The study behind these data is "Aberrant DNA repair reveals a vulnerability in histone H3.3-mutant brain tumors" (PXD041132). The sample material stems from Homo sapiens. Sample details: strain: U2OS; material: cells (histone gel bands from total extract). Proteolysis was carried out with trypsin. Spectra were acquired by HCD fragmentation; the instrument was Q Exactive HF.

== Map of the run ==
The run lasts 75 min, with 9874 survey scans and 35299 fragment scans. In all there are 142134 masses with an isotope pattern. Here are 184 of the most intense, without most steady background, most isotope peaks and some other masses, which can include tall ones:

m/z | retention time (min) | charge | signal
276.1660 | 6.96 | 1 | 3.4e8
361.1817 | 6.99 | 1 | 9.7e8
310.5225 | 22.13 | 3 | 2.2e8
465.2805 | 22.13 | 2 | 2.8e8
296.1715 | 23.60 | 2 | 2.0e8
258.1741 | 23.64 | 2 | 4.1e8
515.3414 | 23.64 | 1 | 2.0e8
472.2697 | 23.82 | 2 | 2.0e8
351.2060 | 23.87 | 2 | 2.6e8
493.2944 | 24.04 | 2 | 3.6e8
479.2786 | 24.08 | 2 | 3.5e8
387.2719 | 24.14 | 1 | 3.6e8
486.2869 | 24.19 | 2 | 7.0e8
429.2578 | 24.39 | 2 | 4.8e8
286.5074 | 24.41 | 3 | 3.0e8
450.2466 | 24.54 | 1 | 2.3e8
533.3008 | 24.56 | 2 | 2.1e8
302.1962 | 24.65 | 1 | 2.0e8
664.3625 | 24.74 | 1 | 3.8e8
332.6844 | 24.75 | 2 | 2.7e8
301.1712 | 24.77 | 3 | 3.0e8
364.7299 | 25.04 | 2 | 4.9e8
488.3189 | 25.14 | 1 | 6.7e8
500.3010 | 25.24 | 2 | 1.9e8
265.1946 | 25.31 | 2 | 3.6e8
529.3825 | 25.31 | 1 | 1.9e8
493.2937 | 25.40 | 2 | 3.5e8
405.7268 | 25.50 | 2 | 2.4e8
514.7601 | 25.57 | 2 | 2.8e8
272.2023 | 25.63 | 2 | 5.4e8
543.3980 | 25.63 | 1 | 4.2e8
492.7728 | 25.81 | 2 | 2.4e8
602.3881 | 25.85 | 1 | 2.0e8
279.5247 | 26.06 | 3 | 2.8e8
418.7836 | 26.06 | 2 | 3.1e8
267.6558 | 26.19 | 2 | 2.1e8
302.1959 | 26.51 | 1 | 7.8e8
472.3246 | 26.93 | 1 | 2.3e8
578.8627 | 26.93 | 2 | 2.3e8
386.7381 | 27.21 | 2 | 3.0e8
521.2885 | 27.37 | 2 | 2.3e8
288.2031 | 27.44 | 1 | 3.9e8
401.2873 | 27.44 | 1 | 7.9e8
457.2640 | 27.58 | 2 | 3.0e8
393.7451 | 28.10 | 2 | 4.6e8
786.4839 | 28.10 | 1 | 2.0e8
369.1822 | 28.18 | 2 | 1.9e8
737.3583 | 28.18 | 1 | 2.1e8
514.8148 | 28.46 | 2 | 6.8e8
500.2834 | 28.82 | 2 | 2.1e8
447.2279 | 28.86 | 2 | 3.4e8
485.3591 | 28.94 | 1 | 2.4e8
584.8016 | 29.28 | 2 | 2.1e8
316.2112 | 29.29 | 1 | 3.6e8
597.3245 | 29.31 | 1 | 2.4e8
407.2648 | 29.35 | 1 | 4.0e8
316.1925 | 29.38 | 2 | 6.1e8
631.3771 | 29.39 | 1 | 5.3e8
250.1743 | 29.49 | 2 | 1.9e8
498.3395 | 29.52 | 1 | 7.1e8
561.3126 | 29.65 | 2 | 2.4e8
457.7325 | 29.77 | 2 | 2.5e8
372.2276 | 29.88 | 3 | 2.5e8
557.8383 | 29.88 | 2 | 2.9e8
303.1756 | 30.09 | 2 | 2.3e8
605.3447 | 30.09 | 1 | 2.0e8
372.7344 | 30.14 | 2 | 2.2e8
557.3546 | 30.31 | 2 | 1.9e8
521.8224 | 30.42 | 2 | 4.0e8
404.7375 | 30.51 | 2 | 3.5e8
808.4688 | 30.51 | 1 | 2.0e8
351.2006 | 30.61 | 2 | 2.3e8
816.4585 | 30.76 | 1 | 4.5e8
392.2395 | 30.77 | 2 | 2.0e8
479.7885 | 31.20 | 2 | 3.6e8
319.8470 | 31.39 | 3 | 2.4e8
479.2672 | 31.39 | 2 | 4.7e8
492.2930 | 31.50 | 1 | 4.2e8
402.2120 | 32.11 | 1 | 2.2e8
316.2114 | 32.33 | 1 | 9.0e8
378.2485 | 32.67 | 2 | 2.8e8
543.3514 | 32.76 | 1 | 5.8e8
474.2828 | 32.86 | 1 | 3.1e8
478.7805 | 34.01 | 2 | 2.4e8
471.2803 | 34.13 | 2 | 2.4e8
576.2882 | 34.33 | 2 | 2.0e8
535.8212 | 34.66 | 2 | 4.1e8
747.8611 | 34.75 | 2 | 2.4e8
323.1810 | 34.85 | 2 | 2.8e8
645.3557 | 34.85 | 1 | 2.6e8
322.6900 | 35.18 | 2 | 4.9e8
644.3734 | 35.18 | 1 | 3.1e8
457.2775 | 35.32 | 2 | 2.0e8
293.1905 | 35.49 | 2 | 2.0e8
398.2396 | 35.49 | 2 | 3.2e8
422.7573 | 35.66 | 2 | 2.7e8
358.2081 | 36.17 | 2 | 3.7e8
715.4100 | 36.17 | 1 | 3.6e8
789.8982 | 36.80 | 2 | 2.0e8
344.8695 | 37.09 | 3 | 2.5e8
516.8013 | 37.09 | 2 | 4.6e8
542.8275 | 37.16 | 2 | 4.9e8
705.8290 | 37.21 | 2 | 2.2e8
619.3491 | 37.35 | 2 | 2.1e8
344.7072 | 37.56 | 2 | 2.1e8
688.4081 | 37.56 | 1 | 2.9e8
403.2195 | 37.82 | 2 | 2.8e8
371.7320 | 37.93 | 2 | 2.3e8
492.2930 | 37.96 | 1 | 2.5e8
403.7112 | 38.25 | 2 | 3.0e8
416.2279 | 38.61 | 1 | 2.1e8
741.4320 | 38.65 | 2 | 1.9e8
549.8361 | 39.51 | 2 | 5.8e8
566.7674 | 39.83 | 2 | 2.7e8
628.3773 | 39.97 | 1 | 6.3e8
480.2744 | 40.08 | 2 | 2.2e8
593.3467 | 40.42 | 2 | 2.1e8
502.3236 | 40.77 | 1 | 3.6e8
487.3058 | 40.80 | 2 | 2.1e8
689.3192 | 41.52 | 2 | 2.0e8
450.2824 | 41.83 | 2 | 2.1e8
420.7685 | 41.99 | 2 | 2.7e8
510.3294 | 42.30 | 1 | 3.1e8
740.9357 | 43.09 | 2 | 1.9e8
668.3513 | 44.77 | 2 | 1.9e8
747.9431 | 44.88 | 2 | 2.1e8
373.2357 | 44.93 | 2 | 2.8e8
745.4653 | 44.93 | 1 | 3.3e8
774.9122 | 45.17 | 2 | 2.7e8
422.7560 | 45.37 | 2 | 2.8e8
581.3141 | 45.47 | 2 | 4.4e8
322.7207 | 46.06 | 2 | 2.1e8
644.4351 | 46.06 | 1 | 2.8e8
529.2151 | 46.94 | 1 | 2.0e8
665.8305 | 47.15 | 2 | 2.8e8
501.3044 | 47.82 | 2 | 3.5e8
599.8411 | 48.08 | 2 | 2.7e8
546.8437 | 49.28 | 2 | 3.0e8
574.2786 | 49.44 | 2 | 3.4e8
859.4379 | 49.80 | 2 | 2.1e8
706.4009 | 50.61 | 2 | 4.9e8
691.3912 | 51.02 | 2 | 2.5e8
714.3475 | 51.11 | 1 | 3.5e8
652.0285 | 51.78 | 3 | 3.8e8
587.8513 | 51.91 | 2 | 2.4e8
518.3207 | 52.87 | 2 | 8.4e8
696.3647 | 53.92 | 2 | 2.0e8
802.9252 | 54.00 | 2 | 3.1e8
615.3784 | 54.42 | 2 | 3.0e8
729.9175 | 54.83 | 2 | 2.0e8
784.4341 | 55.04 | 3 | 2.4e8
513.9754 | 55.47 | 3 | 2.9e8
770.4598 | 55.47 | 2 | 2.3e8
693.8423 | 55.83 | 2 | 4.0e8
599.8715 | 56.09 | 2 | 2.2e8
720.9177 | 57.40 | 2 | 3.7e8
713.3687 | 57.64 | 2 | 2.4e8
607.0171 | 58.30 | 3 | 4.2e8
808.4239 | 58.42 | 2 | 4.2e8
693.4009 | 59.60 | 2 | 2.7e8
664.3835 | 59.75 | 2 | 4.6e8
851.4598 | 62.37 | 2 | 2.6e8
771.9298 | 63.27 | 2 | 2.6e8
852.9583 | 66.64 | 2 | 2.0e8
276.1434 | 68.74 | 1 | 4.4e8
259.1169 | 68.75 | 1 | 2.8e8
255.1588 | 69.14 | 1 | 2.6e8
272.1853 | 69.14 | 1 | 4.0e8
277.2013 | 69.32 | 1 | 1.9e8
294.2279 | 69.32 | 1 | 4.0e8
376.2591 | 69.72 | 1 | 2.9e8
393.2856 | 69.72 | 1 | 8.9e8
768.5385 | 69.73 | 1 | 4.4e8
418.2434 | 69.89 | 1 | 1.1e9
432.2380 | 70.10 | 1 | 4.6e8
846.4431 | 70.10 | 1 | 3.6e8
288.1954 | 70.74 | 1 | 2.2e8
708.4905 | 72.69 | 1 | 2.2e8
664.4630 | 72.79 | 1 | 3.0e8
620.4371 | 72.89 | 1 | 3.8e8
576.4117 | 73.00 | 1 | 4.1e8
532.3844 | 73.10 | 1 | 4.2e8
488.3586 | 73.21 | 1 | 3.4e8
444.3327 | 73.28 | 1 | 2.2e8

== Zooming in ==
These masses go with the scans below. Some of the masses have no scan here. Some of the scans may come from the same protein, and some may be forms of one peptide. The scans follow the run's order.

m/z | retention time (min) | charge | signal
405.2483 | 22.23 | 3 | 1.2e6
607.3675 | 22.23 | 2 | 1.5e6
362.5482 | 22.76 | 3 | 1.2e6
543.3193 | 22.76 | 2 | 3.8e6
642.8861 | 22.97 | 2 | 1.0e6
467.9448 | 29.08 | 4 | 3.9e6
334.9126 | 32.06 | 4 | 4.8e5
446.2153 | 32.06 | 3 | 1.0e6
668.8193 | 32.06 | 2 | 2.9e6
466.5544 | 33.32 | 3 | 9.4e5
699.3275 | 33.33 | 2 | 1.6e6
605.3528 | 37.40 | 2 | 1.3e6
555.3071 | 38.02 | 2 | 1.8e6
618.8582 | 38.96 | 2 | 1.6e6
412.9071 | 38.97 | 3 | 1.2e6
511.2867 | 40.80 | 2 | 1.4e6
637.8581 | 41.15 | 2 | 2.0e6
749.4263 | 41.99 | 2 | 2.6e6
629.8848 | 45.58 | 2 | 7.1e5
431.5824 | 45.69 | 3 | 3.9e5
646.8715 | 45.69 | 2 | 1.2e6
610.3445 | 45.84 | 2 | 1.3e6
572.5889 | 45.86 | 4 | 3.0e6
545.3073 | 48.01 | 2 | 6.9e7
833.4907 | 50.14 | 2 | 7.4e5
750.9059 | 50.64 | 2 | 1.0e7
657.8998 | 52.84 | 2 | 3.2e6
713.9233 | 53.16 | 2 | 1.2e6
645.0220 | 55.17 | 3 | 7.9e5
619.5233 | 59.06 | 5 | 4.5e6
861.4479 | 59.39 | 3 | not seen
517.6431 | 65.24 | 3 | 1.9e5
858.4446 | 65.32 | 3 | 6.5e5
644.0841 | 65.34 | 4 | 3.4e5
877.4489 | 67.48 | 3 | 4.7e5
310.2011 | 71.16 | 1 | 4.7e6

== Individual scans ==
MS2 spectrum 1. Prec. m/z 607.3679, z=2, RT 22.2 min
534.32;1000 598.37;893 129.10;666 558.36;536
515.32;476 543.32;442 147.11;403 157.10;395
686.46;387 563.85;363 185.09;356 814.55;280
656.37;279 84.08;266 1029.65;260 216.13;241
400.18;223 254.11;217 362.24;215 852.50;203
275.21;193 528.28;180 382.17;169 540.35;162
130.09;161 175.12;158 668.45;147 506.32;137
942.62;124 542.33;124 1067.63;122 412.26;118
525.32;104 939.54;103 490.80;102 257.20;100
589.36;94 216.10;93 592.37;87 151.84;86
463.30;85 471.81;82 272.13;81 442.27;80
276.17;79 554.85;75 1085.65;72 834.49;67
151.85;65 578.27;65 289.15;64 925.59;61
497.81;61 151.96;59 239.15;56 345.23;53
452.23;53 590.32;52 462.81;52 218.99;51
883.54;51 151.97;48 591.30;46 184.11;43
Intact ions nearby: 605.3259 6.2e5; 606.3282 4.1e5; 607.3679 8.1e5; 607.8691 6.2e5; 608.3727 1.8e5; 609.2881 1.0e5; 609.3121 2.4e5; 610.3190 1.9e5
Call: SPSQKKPVSKK
Chance of being right: 99%
Source protein: Core histone macro-H2A.1 (MACROH2A1, O75367)
Peak labels: 84.08: K-NH3 immonium; 129.10: y1-H2O; 130.09: y1-NH3; 147.11: y1; 157.10: a2; 185.09: b2; 216.10: internal SQ; 216.13: internal SK; 254.11: b3-H2O; 257.20: y2-H2O; 272.13: b3; 275.21: y2; 362.24: y3; 382.17: b4-H2O; 400.18: b4; 412.26: internal KPVS; 462.81: y8-H2O++; 463.30: y8-NH3++; 471.81: y8++; 506.32: y9-H2O++; 515.32: y9++; 525.32: b10-H2O++; 528.28: b5; 534.32: b10++; 540.35: y5-H2O; 554.85: y10-H2O++; 558.36: y5; 563.85: y10++; 598.37: parent-H2O++; 656.37: b6; 668.45: y6-H2O; 686.46: y6; 814.55: y7; 834.49: b8-H2O; 852.50: b8; 925.59: y8-NH3; 939.54: b9; 942.62: y8; 1029.65: y9; 1067.63: b10

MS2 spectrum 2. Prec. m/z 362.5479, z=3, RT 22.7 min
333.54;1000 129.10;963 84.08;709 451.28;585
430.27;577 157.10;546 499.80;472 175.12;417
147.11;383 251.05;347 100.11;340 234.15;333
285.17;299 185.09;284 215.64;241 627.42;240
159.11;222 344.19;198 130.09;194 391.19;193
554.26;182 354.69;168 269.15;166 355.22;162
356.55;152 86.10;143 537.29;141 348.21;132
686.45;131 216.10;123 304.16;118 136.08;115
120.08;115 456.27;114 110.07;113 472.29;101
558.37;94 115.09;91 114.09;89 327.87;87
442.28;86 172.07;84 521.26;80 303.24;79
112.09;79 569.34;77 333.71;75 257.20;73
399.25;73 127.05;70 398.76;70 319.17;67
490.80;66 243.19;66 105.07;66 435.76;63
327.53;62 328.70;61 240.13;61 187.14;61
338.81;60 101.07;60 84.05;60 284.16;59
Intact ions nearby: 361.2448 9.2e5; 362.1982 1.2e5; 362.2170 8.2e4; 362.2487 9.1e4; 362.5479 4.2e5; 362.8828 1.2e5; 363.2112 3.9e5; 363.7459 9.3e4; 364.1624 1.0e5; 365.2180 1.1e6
Relative to scan 1, this peptide measures about 128.10 Da lighter. Shared peaks include that scan's b2 and y1. Moved by the same mass, divided by the ion's charge: that scan's y3 to 234.15 (y2 here), y5 to 430.27 (y4 here), y6 to 558.37 (y5 here), y7 to 686.45 (y6 here), y9++ to 451.28 (y8++ here).
Call: SPSQKKPVSK
Chance of being right: 99%
Source protein: Core histone macro-H2A.1 (MACROH2A1, O75367)
Peak labels: 84.05: Q-NH3 immonium; 84.08: K-NH3 immonium; 101.07: Q immonium; 129.10: y1-H2O; 130.09: y1-NH3; 147.11: y1; 157.10: a2; 185.09: b2; 215.64: y4++; 234.15: y2; 333.54: y9+++; 344.19: internal SQK; 356.55: parent-H2O+++; 398.76: y7-H2O++; 399.25: y7-NH3++; 430.27: y4; 442.28: y8-H2O++; 451.28: y8++; 472.29: internal SQKK; 490.80: y9-H2O++; 499.80: y9++; 558.37: y5; 686.45: y6

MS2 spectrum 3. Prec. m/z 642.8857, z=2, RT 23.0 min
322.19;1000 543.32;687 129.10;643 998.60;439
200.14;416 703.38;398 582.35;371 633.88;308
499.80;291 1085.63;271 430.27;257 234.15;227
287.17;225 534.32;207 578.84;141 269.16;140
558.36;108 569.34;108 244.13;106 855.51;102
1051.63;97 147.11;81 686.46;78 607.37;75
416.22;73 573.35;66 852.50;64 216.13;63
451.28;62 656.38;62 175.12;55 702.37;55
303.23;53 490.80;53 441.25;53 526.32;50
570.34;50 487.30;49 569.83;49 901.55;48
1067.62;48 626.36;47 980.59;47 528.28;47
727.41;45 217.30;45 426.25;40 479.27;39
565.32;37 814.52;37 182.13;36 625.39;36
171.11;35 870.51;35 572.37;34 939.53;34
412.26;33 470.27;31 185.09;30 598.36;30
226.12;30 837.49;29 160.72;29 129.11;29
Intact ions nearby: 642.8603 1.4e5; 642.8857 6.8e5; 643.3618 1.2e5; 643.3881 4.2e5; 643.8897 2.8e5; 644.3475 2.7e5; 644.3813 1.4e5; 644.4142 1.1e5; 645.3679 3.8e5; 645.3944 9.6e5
Against scan 2, this peptide measures about 199.13 Da heavier. Shared peaks include that scan's y1, y2, y4, y5, y6, y8++ and y9++.
Call: AKSPSQKKPVSK
Chance of being right: 99%
Source protein: Core histone macro-H2A.1 (MACROH2A1, O75367)
Peak labels: 129.10: y1-H2O; 147.11: y1; 182.13: b2-H2O; 185.09: internal SP; 200.14: b2; 216.13: y2-H2O; 234.15: y2; 269.16: b3-H2O; 287.17: b3; 412.26: y4-H2O; 430.27: y4; 441.25: internal PSQK; 451.28: y8++; 490.80: y9-H2O++; 499.80: y9++; 526.32: b10++; 534.32: y10-H2O++; 543.32: y10++; 558.36: y5; 569.34: internal PSQKK; 569.83: b11++; 570.34: b11++ M+1; 598.36: y11-H2O++; 607.37: y11++; 633.88: parent-H2O++; 686.46: y6; 727.41: b7; 814.52: y7; 837.49: b8-H2O; 855.51: b8; 901.55: y8; 980.59: y9-H2O; 998.60: y9; 1051.63: b10; 1067.62: y10-H2O; 1085.63: y10

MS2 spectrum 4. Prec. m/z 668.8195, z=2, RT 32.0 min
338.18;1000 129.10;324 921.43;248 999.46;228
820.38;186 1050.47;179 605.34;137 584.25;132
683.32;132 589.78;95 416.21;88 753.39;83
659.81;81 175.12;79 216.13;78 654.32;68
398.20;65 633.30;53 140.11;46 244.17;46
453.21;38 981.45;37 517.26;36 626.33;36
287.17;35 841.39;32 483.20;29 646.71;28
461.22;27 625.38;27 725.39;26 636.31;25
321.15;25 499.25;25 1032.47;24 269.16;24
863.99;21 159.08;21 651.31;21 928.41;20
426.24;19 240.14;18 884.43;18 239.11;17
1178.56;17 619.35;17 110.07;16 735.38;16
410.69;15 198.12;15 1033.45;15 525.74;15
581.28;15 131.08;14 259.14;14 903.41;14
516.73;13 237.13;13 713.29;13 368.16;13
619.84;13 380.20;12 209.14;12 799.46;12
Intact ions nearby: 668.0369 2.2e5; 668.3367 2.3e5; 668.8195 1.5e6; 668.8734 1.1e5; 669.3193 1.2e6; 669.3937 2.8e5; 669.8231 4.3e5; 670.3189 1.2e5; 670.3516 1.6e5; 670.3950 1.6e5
Call: ASKETHVMDYR
Chance of being right: 99%
Source protein: Proteasome activator complex subunit 2 (PSME2, Q9UL46)
Peak labels: 110.07: H immonium; 131.08: a2; 159.08: b2; 175.12: y1; 198.12: internal SK-H2O; 209.14: internal HV-CO; 216.13: internal SK; 237.13: internal HV; 239.11: internal TH; 269.16: b3-H2O; 287.17: b3; 321.15: y2-NH3; 338.18: y2; 368.16: internal ETH; 398.20: b4-H2O; 410.69: y6++; 416.21: b4; 453.21: y3; 461.22: y7++; 483.20: internal HVMD; 499.25: b5-H2O; 516.73: y8-H2O++; 517.26: b5; 525.74: y8++; 581.28: y9-NH3++; 584.25: y4; 589.78: y9++; 626.33: a6; 633.30: y10++; 636.31: b6-H2O; 654.32: b6; 659.81: parent-H2O++; 683.32: y5; 725.39: a7; 735.38: b7-H2O; 753.39: b7; 820.38: y6; 884.43: b8; 903.41: y7-H2O; 921.43: y7; 981.45: b9-H2O; 999.46: b9; 1032.47: y8-H2O; 1050.47: y8; 1178.56: y9

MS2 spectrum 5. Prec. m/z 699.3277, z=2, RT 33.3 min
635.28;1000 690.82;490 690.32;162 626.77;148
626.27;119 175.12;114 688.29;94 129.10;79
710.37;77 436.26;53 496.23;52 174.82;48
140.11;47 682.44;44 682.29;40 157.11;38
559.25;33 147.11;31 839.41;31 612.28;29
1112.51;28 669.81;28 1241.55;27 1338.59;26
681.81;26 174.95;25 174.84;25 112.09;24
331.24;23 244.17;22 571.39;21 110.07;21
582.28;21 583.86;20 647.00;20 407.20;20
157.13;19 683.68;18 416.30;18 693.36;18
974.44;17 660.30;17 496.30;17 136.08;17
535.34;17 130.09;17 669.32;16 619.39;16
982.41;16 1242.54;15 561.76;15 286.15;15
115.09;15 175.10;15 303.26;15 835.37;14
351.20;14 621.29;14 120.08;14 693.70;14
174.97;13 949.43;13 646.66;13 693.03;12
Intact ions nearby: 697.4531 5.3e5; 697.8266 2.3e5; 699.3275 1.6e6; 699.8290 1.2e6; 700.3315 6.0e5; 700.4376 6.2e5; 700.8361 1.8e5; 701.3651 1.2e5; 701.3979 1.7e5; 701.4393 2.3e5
Call: RESGEEFRMEK
Chance of being right: 99%
Source protein: Alpha-2-macroglobulin receptor-associated protein (LRPAP1, P30533)
Peak labels: 112.09: R-NH3 immonium; 120.08: F immonium; 129.10: y1-H2O; 130.09: y1-NH3; 147.11: y1; 286.15: b2; 407.20: y3; 496.23: b8++; 559.25: b5; 561.76: b9++; 612.28: y10-H2O++; 621.29: y10++; 626.27: b10++; 626.77: b10++ M+1; 660.30: a6; 688.29: b6; 690.32: parent-H2O++; 690.82: parent-NH3++; 710.37: y5; 835.37: b7; 839.41: y6; 974.44: b8-NH3; 1112.51: y9; 1241.55: y10

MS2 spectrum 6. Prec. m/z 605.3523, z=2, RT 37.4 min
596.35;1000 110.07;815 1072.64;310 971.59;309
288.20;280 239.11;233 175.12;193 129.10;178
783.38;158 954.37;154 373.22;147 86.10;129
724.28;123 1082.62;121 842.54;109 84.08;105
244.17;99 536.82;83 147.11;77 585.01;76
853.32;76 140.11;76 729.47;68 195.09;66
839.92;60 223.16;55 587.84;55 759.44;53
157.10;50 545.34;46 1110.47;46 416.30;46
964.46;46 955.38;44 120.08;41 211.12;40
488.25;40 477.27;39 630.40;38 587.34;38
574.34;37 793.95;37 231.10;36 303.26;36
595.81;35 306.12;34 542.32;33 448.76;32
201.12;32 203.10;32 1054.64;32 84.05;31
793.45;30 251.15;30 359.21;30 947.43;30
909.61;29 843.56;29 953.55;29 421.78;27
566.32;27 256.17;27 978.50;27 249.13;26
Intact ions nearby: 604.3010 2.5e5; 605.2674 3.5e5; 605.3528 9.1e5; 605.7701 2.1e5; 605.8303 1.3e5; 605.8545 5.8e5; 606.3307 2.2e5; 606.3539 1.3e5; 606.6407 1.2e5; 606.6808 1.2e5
Call: HTELK(prop)EKLR
Chance of being right: 90%
Source protein: Alpha-2-macroglobulin receptor-associated protein (LRPAP1, P30533)
Peak labels: 84.05: E-H2O immonium; 84.08: K-NH3 immonium; 86.10: L/I immonium; 110.07: H immonium; 175.12: y1; 203.10: internal TE-CO; 211.12: a2; 231.10: internal TE; 239.11: b2; 288.20: y2; 416.30: y3; 421.78: y6++; 536.82: y8++; 545.34: y4; 596.35: parent-H2O++; 729.47: y5; 842.54: y6; 971.59: y7; 1072.64: y8

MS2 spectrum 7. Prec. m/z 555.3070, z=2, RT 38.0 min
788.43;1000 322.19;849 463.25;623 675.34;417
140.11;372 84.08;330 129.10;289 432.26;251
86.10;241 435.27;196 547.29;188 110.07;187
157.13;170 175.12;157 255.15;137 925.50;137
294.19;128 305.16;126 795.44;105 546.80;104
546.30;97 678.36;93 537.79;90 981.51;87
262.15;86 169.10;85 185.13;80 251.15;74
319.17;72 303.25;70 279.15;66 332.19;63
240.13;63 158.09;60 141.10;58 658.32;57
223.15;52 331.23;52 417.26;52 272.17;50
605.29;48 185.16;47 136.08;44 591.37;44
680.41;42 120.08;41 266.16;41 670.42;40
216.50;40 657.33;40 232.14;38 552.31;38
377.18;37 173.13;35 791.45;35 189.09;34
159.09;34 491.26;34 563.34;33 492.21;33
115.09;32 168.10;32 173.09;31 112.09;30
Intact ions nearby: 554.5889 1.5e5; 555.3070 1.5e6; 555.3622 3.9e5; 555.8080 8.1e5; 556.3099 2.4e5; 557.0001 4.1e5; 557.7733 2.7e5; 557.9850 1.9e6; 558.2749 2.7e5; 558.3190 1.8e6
Call: (prop)-KHLQDLSGR
Chance of being right: 45%
Competing matches: K(prop)HLQDLSGR, probability 45%
Source protein: Alpha-2-macroglobulin receptor-associated protein (LRPAP1, P30533)
Peak labels, taking the likeliest candidate: 84.08: K-NH3 immonium; 86.10: L/I immonium; 110.07: H immonium; 112.09: R-NH3 immonium; 157.13: a1; 158.09: y1-NH3; 175.12: y1; 185.13: b1; 223.15: internal HL-CO; 232.14: y2; 251.15: internal HL; 294.19: a2; 305.16: b2-NH3; 319.17: y3; 322.19: b2; 417.26: b3-H2O; 432.26: y4; 435.27: b3; 463.25: y8++; 546.30: parent-H2O++; 546.80: parent-NH3++; 547.29: y5; 563.34: b4; 657.33: y6-H2O; 658.32: y6-NH3; 675.34: y6; 678.36: b5; 788.43: y7; 791.45: b6; 925.50: y8

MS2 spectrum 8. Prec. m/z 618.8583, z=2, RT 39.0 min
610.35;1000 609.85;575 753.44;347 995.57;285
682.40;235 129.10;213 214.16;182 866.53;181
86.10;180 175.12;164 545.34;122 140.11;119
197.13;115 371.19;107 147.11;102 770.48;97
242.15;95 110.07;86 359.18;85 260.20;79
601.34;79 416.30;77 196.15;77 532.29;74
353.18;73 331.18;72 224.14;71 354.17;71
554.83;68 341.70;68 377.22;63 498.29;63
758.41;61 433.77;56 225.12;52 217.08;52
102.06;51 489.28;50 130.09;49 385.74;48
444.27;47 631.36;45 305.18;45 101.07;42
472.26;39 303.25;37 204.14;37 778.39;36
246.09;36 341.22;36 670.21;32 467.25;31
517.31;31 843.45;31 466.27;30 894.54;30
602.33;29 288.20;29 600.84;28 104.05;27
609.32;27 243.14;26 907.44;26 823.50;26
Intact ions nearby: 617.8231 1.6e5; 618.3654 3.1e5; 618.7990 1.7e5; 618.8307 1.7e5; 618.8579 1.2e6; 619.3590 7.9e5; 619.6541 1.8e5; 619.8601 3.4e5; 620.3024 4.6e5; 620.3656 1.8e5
Call: QLEIAHEKLR
Chance of being right: 99%
Source protein: Alpha-2-macroglobulin receptor-associated protein (LRPAP1, P30533)
Peak labels: 86.10: L/I immonium; 101.07: a1; 102.06: E immonium; 110.07: H immonium; 175.12: y1; 214.16: a2; 224.14: b2-H2O; 225.12: b2-NH3; 242.15: b2; 243.14: internal LE; 288.20: y2; 341.70: y5++; 353.18: b3-H2O; 354.17: b3-NH3; 371.19: b3; 377.22: y6++; 416.30: y3; 433.77: y7++; 466.27: b4-H2O; 467.25: b4-NH3; 489.28: y8-H2O++; 498.29: y8++; 545.34: y4; 554.83: y9++; 609.85: parent-H2O++; 610.35: parent-NH3++; 682.40: y5; 753.44: y6; 866.53: y7; 995.57: y8

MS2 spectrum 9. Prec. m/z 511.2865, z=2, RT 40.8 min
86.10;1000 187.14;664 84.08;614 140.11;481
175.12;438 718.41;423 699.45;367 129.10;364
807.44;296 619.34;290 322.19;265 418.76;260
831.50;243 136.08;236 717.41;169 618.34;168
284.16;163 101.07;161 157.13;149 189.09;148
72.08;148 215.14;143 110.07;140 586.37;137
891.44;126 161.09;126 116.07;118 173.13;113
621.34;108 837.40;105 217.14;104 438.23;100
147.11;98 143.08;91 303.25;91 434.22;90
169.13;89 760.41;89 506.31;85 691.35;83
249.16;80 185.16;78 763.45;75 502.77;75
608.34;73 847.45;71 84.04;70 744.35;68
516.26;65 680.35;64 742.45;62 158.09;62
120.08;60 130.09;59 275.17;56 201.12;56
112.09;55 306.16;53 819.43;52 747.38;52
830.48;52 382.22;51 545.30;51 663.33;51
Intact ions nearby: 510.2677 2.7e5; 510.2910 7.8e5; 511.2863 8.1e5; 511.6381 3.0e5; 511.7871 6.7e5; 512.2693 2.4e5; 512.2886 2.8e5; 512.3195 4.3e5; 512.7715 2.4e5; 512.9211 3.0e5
Call: TIAQAVYGAK
Chance of being right: 65%
Source protein: Monofunctional C1-tetrahydrofolate synthase, mitochondrial (MTHFD1L, Q6UB35), if the peptide is right
Peak labels: 72.08: V immonium; 84.04: Q-NH3 immonium; 84.08: K-NH3 immonium; 86.10: L/I immonium; 101.07: Q immonium; 129.10: y1-H2O; 130.09: y1-NH3; 136.08: Y immonium; 147.11: y1; 187.14: a2; 201.12: y2-NH3; 215.14: b2; 275.17: y3; 438.23: y4; 502.77: parent-NH3++; 608.34: y6; 807.44: y8

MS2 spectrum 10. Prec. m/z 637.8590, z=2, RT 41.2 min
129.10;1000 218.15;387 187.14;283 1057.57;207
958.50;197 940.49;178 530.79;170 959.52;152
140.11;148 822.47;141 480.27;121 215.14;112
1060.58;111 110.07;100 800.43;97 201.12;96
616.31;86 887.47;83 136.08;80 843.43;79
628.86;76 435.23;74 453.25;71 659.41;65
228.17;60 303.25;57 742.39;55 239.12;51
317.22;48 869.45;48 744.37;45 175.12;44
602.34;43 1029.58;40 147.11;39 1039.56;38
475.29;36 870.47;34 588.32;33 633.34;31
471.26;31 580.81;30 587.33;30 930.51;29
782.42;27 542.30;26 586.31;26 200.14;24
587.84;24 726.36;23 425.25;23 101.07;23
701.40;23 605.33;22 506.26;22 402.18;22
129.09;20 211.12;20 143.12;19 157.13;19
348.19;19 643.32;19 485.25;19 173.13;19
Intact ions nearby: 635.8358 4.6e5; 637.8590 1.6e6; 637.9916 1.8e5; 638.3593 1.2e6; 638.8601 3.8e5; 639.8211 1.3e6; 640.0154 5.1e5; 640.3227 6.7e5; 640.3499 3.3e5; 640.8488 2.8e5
Call: TLTHYK(prop)SAVKA
Chance of being right: 90%
Source protein: Asparagine synthetase [glutamine-hydrolyzing] (ASNS, P08243)
Peak labels: 110.07: H immonium; 136.08: Y immonium; 187.14: a2; 200.14: y2-H2O; 201.12: y2-NH3; 211.12: internal TH-CO; 215.14: b2; 218.15: y2; 228.17: internal VK; 239.12: internal TH; 317.22: y3; 348.19: internal YK(prop); 402.18: internal THY; 425.25: a4; 435.23: b4-H2O; 453.25: b4; 475.29: y5; 480.27: y8++; 485.25: internal HYK(prop); 506.26: internal YK(prop)SA; 530.79: y9++; 616.31: b5; 628.86: parent-H2O++; 659.41: y6; 782.42: b6-H2O; 800.43: b6; 822.47: y7; 869.45: b7-H2O; 887.47: b7; 930.51: a8; 940.49: b8-H2O; 958.50: b8; 1039.56: b9-H2O; 1057.57: b9; 1060.58: y9

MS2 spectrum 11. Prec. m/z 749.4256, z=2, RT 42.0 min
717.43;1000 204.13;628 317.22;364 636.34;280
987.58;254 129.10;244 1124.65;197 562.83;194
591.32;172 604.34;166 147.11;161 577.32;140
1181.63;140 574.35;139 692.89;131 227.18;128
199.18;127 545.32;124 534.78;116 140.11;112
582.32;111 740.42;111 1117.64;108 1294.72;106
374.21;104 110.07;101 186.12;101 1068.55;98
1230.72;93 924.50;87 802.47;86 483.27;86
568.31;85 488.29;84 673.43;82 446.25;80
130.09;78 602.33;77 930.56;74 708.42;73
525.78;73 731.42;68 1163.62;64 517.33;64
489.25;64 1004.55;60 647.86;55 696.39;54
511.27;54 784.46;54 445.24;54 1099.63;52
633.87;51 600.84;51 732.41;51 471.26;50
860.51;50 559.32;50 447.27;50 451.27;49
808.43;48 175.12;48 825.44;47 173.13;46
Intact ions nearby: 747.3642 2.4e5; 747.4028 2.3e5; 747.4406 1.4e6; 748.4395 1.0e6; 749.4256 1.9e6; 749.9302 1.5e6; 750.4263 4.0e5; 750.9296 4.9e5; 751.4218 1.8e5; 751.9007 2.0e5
Call: LLM(ox)HGKEVGSIIGK
Chance of being right: 99%
Source protein: Poly(rC)-binding protein 1 (PCBP1, Q15365) (or a close relative)
Peak labels: 110.07: H immonium; 129.10: y1-H2O; 130.09: y1-NH3; 147.11: y1; 186.12: y2-H2O; 199.18: a2; 204.13: y2; 227.18: b2; 317.22: y3; 483.27: a4; 511.27: b4; 517.33: y5; 525.78: b10-H2O++; 534.78: b10++; 562.83: y11++; 574.35: y6; 582.32: b11-H2O++; 591.32: b11++; 604.34: y12-CH4SO++; 636.34: y12++; 647.86: b12++; 673.43: y7; 692.89: y13++; 696.39: b6; 717.43: parent-CH4SO++; 740.42: parent-H2O++; 784.46: y8-H2O; 802.47: y8; 860.51: b8-CH4SO; 924.50: b8; 930.56: y9; 987.58: y10; 1004.55: b10-CH4SO; 1068.55: b10; 1117.64: b11-CH4SO; 1124.65: y11; 1163.62: b11-H2O; 1181.63: b11; 1230.72: b12-CH4SO; 1294.72: b12

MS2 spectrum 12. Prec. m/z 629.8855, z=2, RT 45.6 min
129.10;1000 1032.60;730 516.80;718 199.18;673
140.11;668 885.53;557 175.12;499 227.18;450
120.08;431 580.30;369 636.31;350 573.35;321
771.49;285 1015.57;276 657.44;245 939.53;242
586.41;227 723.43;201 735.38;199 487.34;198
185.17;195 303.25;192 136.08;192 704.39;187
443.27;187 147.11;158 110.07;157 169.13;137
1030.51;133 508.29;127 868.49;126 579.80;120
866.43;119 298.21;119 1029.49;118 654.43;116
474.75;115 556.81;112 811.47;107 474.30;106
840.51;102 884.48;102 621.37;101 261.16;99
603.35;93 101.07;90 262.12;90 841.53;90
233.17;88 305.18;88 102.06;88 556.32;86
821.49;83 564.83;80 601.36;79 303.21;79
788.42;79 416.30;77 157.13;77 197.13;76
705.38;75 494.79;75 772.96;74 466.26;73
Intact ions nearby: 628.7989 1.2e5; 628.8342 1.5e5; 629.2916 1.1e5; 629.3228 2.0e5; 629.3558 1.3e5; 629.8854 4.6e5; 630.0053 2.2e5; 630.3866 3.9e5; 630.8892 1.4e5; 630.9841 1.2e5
Call: ILFNNAVK(prop)KR
Chance of being right: 80%
Competing matches: ILFNNAVKK(prop)R, probability 10%
Source protein: Asparagine synthetase [glutamine-hydrolyzing] (ASNS, P08243)
Peak labels, taking the likeliest candidate: 120.08: F immonium; 175.12: y1; 199.18: a2; 227.18: b2; 233.17: internal LF-CO; 261.16: internal LF; 262.12: internal FN; 303.21: y2; 443.27: y7++; 487.34: y3; 508.29: y8-NH3++; 516.80: y8++; 564.83: y9-NH3++; 573.35: y9++; 586.41: y4; 621.37: parent-NH3++; 657.44: y5; 771.49: y6; 885.53: y7; 939.53: b8-NH3; 1015.57: y8-NH3; 1032.60: y8

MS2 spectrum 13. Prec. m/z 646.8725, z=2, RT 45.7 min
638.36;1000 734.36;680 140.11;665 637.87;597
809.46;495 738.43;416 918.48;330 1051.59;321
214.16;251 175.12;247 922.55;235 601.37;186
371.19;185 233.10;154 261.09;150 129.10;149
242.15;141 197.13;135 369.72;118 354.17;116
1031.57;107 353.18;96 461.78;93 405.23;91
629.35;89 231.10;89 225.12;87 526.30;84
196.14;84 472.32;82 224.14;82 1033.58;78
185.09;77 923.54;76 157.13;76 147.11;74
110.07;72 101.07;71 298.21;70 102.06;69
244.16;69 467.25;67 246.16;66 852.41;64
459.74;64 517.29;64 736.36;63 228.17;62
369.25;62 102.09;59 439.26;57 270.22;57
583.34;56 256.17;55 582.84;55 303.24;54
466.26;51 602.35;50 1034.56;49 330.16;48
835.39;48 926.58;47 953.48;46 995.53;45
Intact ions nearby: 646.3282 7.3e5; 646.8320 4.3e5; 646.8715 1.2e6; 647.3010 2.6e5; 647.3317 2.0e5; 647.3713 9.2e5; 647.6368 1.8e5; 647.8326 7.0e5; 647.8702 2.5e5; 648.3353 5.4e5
Against scan 8, this peptide measures about 56.03 Da heavier. Shared peaks include that scan's b2, b3 and y1. Moved by the same mass, divided by the ion's charge: that scan's y3 to 472.32, y4 to 601.37, y5 to 738.43, y5++ to 369.72, y6 to 809.46.
Call: QLEIAHEK(prop)LR
Chance of being right: 90%
Source protein: Alpha-2-macroglobulin receptor-associated protein (LRPAP1, P30533)
Peak labels: 101.07: a1; 102.06: E immonium; 110.07: H immonium; 175.12: y1; 214.16: a2; 224.14: b2-H2O; 225.12: b2-NH3; 242.15: b2; 270.22: internal K(prop)L-CO; 298.21: internal K(prop)L; 353.18: b3-H2O; 354.17: b3-NH3; 369.72: y5++; 371.19: b3; 405.23: y6++; 461.78: y7++; 466.26: b4-H2O; 467.25: b4-NH3; 472.32: y3; 517.29: y8-H2O++; 526.30: y8++; 582.84: y9++; 583.34: y9++ M+1; 601.37: y4; 637.87: parent-H2O++; 638.36: parent-NH3++; 738.43: y5; 809.46: y6; 922.55: y7; 1033.58: y8-H2O; 1034.56: y8-NH3; 1051.59: y8

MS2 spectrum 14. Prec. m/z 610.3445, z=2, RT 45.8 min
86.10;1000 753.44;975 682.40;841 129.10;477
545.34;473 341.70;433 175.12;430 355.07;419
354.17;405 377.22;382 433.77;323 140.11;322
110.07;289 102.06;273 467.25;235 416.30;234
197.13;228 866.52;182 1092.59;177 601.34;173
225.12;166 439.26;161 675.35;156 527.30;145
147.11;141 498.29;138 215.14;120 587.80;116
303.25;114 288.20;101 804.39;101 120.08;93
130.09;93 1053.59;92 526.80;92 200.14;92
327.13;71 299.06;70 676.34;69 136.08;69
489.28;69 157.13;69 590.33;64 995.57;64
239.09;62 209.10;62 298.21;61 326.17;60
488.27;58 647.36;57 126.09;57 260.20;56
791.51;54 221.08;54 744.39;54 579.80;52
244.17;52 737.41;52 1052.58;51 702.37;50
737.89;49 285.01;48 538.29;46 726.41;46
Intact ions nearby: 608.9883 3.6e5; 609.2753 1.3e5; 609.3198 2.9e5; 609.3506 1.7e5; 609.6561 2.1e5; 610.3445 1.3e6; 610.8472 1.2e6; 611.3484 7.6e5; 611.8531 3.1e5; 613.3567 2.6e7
Relative to scan 8, the neutral mass is about 17.03 Da lighter. Shared peaks include scan 8's y5, y5++, y6, y6++, y7, y7++, y8 and y8++. Shifted by that mass: that scan's b2 to 225.12, b3 to 354.17.
Call: (pyro)-QLEIAHEKLR
Chance of being right: 99%
Source protein: Alpha-2-macroglobulin receptor-associated protein (LRPAP1, P30533)
Peak labels: 86.10: L/I immonium; 102.06: E immonium; 110.07: H immonium; 175.12: y1; 197.13: a2; 209.10: internal AH; 225.12: b2; 288.20: y2; 326.17: a3; 341.70: y5++; 354.17: b3; 377.22: y6++; 416.30: y3; 433.77: y7++; 439.26: a4; 467.25: b4; 489.28: y8-H2O++; 498.29: y8++; 538.29: b5; 545.34: y4; 601.34: parent-H2O++; 647.36: a6; 675.35: b6; 682.40: y5; 753.44: y6; 804.39: b7; 866.52: y7; 995.57: y8

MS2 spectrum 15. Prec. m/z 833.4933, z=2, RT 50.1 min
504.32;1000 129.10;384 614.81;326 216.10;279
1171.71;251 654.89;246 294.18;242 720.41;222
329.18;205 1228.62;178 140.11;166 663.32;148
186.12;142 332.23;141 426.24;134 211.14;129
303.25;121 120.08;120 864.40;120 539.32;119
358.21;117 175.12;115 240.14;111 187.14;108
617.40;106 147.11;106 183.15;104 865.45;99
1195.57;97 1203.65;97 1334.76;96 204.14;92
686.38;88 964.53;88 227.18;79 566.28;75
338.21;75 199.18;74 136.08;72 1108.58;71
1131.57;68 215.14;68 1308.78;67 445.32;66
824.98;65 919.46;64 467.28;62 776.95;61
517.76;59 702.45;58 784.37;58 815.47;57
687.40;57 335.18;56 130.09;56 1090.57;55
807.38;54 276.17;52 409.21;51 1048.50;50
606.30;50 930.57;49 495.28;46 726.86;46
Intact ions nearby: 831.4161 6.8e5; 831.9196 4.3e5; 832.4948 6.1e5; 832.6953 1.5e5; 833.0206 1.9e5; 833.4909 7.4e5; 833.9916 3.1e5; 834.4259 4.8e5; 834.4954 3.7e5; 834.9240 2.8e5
Compared with scan 11, the neutral mass is about 168.14 Da heavier. Shared peaks include that scan's b2 and y1. Moved by the same mass, divided by the ion's charge: that scan's y12++ to 720.41 (y13++ here), y13++ to 776.95 (y14++ here).
Call: LLMHGK(prop)EVGSIIGKK
Chance of being right: 80%
Source protein: Poly(rC)-binding protein 1 (PCBP1, Q15365) (or a close relative), if the peptide is right
Peak labels: 129.10: y1-H2O; 130.09: y1-NH3; 147.11: y1; 199.18: a2; 227.18: b2; 332.23: y3; 358.21: b3; 445.32: y4; 467.28: a4; 495.28: b4; 654.89: y12++; 687.40: b13-H2O++; 702.45: y7; 720.41: y13++; 776.95: y14++; 824.98: parent-NH3++; 930.57: y9; 964.53: b8; 1090.57: b10-H2O; 1108.58: b10; 1171.71: y11; 1203.65: b11-H2O; 1308.78: y12; 1334.76: b12

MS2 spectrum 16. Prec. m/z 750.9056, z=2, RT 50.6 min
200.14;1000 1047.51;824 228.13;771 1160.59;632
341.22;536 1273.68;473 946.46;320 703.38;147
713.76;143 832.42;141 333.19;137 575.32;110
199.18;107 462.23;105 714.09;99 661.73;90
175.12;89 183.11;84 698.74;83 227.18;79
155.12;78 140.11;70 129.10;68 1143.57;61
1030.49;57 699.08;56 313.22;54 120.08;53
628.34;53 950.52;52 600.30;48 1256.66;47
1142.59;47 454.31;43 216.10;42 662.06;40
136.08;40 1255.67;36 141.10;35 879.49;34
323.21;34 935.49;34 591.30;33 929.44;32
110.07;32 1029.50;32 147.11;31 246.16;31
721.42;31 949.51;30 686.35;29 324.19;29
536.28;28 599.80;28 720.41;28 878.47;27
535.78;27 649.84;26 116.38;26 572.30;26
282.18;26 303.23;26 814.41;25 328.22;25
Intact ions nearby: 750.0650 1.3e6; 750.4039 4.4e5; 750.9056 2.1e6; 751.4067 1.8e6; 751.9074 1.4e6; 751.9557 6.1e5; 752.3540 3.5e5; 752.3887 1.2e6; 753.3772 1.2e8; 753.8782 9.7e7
Call: NILLTNEQLESAR
Chance of being right: 99%
Source protein: Sideroflexin-1 (SFXN1, Q9H9B4)
Peak labels: 175.12: y1; 199.18: internal IL-CO; 200.14: a2; 216.10: internal TN; 227.18: internal IL; 228.13: b2; 246.16: y2; 313.22: a3; 323.21: b3-H2O; 324.19: b3-NH3; 328.22: internal LLT; 333.19: y3; 341.22: b3; 454.31: b4; 462.23: y4; 575.32: y5; 628.34: y11-H2O++; 686.35: y6-NH3; 703.38: y6; 814.41: y7-H2O; 832.42: y7; 929.44: y8-NH3; 946.46: y8; 1029.50: y9-H2O; 1030.49: y9-NH3; 1047.51: y9; 1142.59: y10-H2O; 1143.57: y10-NH3; 1160.59: y10; 1255.67: b11; 1256.66: b11 M+1; 1273.68: y11

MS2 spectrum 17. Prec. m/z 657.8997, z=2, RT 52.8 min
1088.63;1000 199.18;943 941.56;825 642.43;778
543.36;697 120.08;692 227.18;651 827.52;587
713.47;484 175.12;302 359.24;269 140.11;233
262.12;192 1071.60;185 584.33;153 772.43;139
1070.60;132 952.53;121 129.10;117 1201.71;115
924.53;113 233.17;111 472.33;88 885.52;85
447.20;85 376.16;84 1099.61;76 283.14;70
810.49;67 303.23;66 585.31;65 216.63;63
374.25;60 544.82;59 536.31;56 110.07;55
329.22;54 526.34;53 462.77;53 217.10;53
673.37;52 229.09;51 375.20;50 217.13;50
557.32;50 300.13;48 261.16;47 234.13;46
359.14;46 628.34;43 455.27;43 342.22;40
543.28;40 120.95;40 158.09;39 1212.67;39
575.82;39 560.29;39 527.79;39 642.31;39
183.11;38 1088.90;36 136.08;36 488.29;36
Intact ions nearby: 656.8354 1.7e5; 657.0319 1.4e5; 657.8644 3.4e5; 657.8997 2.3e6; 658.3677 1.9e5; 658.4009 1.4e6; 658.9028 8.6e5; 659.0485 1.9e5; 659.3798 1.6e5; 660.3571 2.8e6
Call: ILFNNAVK(prop)K(prop)R
Chance of being right: 90%
Source protein: Asparagine synthetase [glutamine-hydrolyzing] (ASNS, P08243)
Peak labels: 120.08: F immonium; 158.09: y1-NH3; 175.12: y1; 199.18: a2; 227.18: b2; 229.09: internal NN; 233.17: internal LF-CO; 234.13: internal FN-CO; 261.16: internal LF; 262.12: internal FN; 300.13: internal NNA; 342.22: y2-NH3; 359.24: y2; 374.25: b3; 375.20: internal LFN; 376.16: internal FNN; 447.20: internal FNNA; 462.77: y7-NH3++; 488.29: b4; 526.34: y3-NH3; 536.31: y8-NH3++; 543.36: y3; 544.82: y8++; 642.43: y4; 673.37: b6; 713.47: y5; 772.43: b7; 810.49: y6-NH3; 827.52: y6; 924.53: y7-NH3; 941.56: y7; 1071.60: y8-NH3; 1088.63: y8; 1201.71: y9

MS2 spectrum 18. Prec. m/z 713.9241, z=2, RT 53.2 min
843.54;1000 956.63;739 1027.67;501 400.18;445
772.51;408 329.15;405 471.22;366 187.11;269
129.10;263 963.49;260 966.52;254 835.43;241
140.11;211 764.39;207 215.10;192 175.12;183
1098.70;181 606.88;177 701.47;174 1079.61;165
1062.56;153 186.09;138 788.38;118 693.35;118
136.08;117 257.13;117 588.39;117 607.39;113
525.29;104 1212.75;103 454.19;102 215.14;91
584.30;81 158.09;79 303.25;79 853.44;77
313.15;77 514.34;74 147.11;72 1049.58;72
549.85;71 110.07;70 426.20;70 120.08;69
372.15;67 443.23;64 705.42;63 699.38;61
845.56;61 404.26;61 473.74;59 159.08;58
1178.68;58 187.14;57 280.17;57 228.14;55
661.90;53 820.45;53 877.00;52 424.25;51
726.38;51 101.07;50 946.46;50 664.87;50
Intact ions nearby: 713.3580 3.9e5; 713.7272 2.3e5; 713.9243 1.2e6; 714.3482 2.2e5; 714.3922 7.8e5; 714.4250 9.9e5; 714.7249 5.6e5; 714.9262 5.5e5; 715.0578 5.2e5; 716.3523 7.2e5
Call: DVNAAIAAIK(prop)TKR
Chance of being right: 85%
Competing matches: DVNAAIAAIKTK(prop)R, probability 5%
Source protein: Tubulin alpha-4A chain (TUBA4A, P68366)
Peak labels, taking the likeliest candidate: 158.09: y1-NH3; 175.12: y1; 186.09: internal NA; 187.11: a2; 215.10: b2; 257.13: internal NAA; 329.15: b3; 400.18: b4; 404.26: y3; 443.23: a5; 454.19: b5-NH3; 471.22: b5; 514.34: y9++; 549.85: y10++; 584.30: b6; 588.39: y4; 606.88: y11++; 701.47: y5; 726.38: b8; 772.51: y6; 843.54: y7; 956.63: y8; 1027.67: y9; 1098.70: y10; 1212.75: y11

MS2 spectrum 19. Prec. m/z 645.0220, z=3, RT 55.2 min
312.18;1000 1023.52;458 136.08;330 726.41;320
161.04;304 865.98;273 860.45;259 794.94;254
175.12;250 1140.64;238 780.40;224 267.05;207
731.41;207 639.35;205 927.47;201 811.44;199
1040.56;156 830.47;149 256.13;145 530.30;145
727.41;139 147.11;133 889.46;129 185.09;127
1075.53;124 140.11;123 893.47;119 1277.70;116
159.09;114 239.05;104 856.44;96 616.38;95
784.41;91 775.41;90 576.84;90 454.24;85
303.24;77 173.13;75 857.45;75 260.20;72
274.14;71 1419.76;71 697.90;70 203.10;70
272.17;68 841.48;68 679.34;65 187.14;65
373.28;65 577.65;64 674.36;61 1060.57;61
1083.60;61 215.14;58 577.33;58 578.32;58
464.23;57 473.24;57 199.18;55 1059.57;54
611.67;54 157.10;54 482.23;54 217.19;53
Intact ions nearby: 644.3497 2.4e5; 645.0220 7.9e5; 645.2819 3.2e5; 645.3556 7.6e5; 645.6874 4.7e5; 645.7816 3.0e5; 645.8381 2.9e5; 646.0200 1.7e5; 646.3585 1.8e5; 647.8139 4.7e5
Call: TTAAHGLELRVPFLDHR
Chance of being right: 90%
Source protein: Asparagine synthetase [glutamine-hydrolyzing] (ASNS, P08243)
Peak labels: 175.12: y1; 185.09: b2-H2O; 203.10: b2; 256.13: b3-H2O; 274.14: b3; 312.18: y2; 454.24: a5; 464.23: b5-H2O; 473.24: internal PFLD; 482.23: b5; 576.84: y9++; 577.65: y15+++; 639.35: parent-NH3+++; 697.90: y11++; 726.41: y12++; 784.41: y6; 794.94: y13++; 811.44: b15++; 830.47: y14++; 857.45: y15-NH3++; 865.98: y15++

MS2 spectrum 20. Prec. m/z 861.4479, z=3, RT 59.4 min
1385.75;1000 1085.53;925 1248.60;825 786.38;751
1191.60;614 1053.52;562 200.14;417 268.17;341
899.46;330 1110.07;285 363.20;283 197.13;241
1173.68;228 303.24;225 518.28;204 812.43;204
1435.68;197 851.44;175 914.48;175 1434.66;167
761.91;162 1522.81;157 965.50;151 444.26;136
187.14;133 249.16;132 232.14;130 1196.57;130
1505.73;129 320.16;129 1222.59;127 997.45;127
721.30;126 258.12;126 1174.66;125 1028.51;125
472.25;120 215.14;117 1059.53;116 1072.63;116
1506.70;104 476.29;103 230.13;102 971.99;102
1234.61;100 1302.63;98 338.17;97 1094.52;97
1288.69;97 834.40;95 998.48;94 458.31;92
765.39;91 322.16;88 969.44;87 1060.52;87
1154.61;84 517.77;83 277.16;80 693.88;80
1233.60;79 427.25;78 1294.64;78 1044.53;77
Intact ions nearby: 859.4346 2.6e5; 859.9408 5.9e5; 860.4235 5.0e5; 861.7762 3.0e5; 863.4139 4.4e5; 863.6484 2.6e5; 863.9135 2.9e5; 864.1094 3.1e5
Call: AKYIYDSAFHPDTGEK(prop)MILIGR picked at isotope +1
Chance of being right: 90%
Source protein: Sideroflexin-1 (SFXN1, Q9H9B4)
Peak labels: 200.14: b2; 230.13: b4-NH3++; 232.14: y2; 363.20: b3; 458.31: y4; 476.29: b4; 761.91: y13++; 914.48: y16++; 971.99: y17++; 997.45: b17-NH3++; 1044.53: y18-H2O++; 1053.52: y18++; 1059.53: b9; 1072.63: y9; 1110.07: y19++; 1173.68: y10; 1191.60: y20++; 1196.57: b10; 1288.69: y11; 1385.75: y12; 1522.81: y13

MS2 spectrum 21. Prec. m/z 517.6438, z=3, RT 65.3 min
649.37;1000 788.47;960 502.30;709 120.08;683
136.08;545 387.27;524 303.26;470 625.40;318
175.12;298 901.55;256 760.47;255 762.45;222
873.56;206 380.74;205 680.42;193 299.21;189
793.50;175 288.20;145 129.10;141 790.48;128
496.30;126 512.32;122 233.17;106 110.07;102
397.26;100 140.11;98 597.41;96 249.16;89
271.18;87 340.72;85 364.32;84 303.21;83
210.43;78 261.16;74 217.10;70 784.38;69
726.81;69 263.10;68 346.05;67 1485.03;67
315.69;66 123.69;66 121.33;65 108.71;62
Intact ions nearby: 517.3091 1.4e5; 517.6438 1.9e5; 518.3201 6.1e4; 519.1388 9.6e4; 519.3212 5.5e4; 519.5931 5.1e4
Call: LLRELYLFDVLR picked at isotope +1
Chance of being right: 99%
Source protein: Asparagine synthetase [glutamine-hydrolyzing] (ASNS, P08243)
Peak labels: 120.08: F immonium; 136.08: Y immonium; 175.12: y1; 263.10: internal FD; 271.18: y2-NH3; 288.20: y2; 387.27: y3; 502.30: y4; 512.32: b4; 597.41: a5; 625.40: b5; 649.37: y5; 760.47: a6; 762.45: y6; 788.47: b6; 873.56: a7; 901.55: b7

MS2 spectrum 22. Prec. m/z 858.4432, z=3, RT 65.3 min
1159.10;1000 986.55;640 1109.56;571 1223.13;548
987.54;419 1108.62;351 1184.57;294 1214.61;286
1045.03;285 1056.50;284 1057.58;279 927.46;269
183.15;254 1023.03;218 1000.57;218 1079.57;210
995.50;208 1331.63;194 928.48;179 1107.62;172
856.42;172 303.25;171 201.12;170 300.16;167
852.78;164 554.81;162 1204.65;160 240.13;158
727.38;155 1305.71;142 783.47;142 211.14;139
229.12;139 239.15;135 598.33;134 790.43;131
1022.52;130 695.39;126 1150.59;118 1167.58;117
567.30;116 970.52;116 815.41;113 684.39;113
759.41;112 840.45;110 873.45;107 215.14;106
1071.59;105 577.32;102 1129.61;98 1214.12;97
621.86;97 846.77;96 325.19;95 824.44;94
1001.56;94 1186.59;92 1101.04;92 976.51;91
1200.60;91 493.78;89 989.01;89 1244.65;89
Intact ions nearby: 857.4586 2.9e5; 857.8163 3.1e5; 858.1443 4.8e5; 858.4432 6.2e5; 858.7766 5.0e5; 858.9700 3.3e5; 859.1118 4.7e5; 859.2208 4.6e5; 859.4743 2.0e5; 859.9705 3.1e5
Call: KQVEVFRQNLFQEAEEFLYR
Chance of being right: 99%
Source protein: Proteasome activator complex subunit 2 (PSME2, Q9UL46)
Peak labels: 201.12: internal VE-CO; 229.12: internal VE; 239.15: b2-H2O; 240.13: b2-NH3; 598.33: y4; 621.86: b10++; 695.39: b11++; 727.38: y5; 759.41: b12++; 852.78: parent-NH3+++; 856.42: y6; 927.46: y7; 995.50: y15++; 1045.03: y16++; 1056.50: y8; 1101.04: y17-NH3++; 1109.56: y17++; 1129.61: b9; 1150.59: y18-NH3++; 1159.10: y18++; 1184.57: y9; 1214.12: y19-H2O++; 1214.61: y19-NH3++; 1223.13: y19++; 1331.63: y10

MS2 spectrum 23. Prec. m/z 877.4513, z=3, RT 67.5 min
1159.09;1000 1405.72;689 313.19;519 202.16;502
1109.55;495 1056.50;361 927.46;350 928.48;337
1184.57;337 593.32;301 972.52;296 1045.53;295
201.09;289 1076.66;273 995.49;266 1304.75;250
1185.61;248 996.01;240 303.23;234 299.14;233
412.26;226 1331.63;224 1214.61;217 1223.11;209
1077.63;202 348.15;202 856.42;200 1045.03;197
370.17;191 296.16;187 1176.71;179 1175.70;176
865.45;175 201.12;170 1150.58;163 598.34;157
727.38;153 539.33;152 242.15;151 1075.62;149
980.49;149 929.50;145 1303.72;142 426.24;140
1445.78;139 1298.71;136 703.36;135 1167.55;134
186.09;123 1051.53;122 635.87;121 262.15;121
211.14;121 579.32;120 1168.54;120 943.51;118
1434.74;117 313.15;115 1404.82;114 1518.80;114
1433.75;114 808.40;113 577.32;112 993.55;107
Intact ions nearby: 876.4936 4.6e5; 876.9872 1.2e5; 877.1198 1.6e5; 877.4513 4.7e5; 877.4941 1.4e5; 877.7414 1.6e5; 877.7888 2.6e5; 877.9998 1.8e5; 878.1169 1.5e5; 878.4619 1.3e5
Call: K(prop)QVEVFRQNLFQEAEEFLYR picked at isotope +1
Chance of being right: 75%
Source protein: Proteasome activator complex subunit 2 (PSME2, Q9UL46), if the peptide is right
Peak labels: 201.09: internal EA; 262.15: b4-H2O++; 296.16: b2-NH3; 313.19: b2; 412.26: b3; 593.32: b9++; 598.34: y4; 727.38: y5; 856.42: y6; 927.46: y7; 995.49: y15++; 1045.03: y16++; 1045.53: y16++ M+1; 1056.50: y8; 1109.55: y17++; 1150.58: y18-NH3++; 1159.09: y18++; 1184.57: y9; 1214.61: y19-NH3++; 1223.11: y19++; 1298.71: b10; 1331.63: y10; 1445.78: b11

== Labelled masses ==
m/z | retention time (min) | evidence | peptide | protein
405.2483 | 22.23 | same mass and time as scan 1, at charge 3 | SPSQKKPVSKK | MACROH2A1
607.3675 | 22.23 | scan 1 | SPSQKKPVSKK | MACROH2A1
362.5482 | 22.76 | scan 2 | SPSQKKPVSK | MACROH2A1
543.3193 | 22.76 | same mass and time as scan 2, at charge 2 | SPSQKKPVSK | MACROH2A1
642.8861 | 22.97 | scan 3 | AKSPSQKKPVSK | MACROH2A1
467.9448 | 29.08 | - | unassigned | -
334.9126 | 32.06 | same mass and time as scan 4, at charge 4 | ASKETHVMDYR | PSME2
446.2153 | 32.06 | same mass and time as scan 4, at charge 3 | ASKETHVMDYR | PSME2
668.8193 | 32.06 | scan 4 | ASKETHVMDYR | PSME2
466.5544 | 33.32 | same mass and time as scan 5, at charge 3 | RESGEEFRMEK | LRPAP1
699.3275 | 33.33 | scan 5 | RESGEEFRMEK | LRPAP1
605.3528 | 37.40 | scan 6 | HTELK(prop)EKLR | LRPAP1
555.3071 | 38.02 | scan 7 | (prop)-KHLQDLSGR (site uncertain) | LRPAP1
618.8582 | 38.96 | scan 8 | QLEIAHEKLR | LRPAP1
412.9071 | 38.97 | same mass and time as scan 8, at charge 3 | QLEIAHEKLR | LRPAP1
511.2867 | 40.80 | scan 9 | TIAQAVYGAK (uncertain) | MTHFD1L, if the peptide is right
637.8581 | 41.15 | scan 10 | TLTHYK(prop)SAVKA | ASNS
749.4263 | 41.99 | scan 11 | LLM(ox)HGKEVGSIIGK | PCBP1 (or a close relative)
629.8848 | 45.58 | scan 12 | ILFNNAVK(prop)KR (site uncertain) | ASNS
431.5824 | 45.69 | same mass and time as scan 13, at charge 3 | QLEIAHEK(prop)LR | LRPAP1
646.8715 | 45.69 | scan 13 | QLEIAHEK(prop)LR | LRPAP1
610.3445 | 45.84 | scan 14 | (pyro)-QLEIAHEKLR | LRPAP1
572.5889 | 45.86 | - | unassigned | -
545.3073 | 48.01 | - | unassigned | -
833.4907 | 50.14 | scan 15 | LLMHGK(prop)EVGSIIGKK (uncertain) | PCBP1 (or a close relative), if the peptide is right
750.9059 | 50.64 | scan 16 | NILLTNEQLESAR | SFXN1
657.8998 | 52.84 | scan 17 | ILFNNAVK(prop)K(prop)R | ASNS
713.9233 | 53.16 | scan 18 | DVNAAIAAIK(prop)TKR (site uncertain) | TUBA4A
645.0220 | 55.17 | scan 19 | TTAAHGLELRVPFLDHR | ASNS
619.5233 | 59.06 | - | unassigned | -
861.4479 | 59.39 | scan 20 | AKYIYDSAFHPDTGEK(prop)MILIGR picked at isotope +1 | SFXN1
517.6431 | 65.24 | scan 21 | LLRELYLFDVLR picked at isotope +1 | ASNS
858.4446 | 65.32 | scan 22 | KQVEVFRQNLFQEAEEFLYR | PSME2
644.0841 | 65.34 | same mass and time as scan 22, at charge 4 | KQVEVFRQNLFQEAEEFLYR | PSME2
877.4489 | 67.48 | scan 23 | K(prop)QVEVFRQNLFQEAEEFLYR picked at isotope +1 (uncertain) | PSME2, if the peptide is right
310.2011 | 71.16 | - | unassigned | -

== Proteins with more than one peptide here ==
- Scans 1, 2 and 3: 3 peptides of Core histone macro-H2A.1 (MACROH2A1, O75367). These scans cover residues 136-148 of its 369 residues.
- Scans 4 and 22: 2 peptides of Proteasome activator complex subunit 2 (PSME2, Q9UL46). These scans cover residues 15-34 and 178-188 of its 239 residues. Scan 23 may belong here too.
- Scans 5, 6, 7, 8, 13 and 14: 4 peptides of Alpha-2-macroglobulin receptor-associated protein (LRPAP1, P30533). These scans cover residues 48-58, 221-229, 297-306 and 340-348 of its 357 residues.
- Scans 10, 12, 17, 19 and 21: 4 peptides of Asparagine synthetase [glutamine-hydrolyzing] (ASNS, P08243). These scans cover residues 237-246, 393-404, 408-424 and 551-561 of its 561 residues.
- Scans 16 and 20: 2 peptides of Sideroflexin-1 (SFXN1, Q9H9B4). These scans cover residues 36-48 and 71-92 of its 322 residues.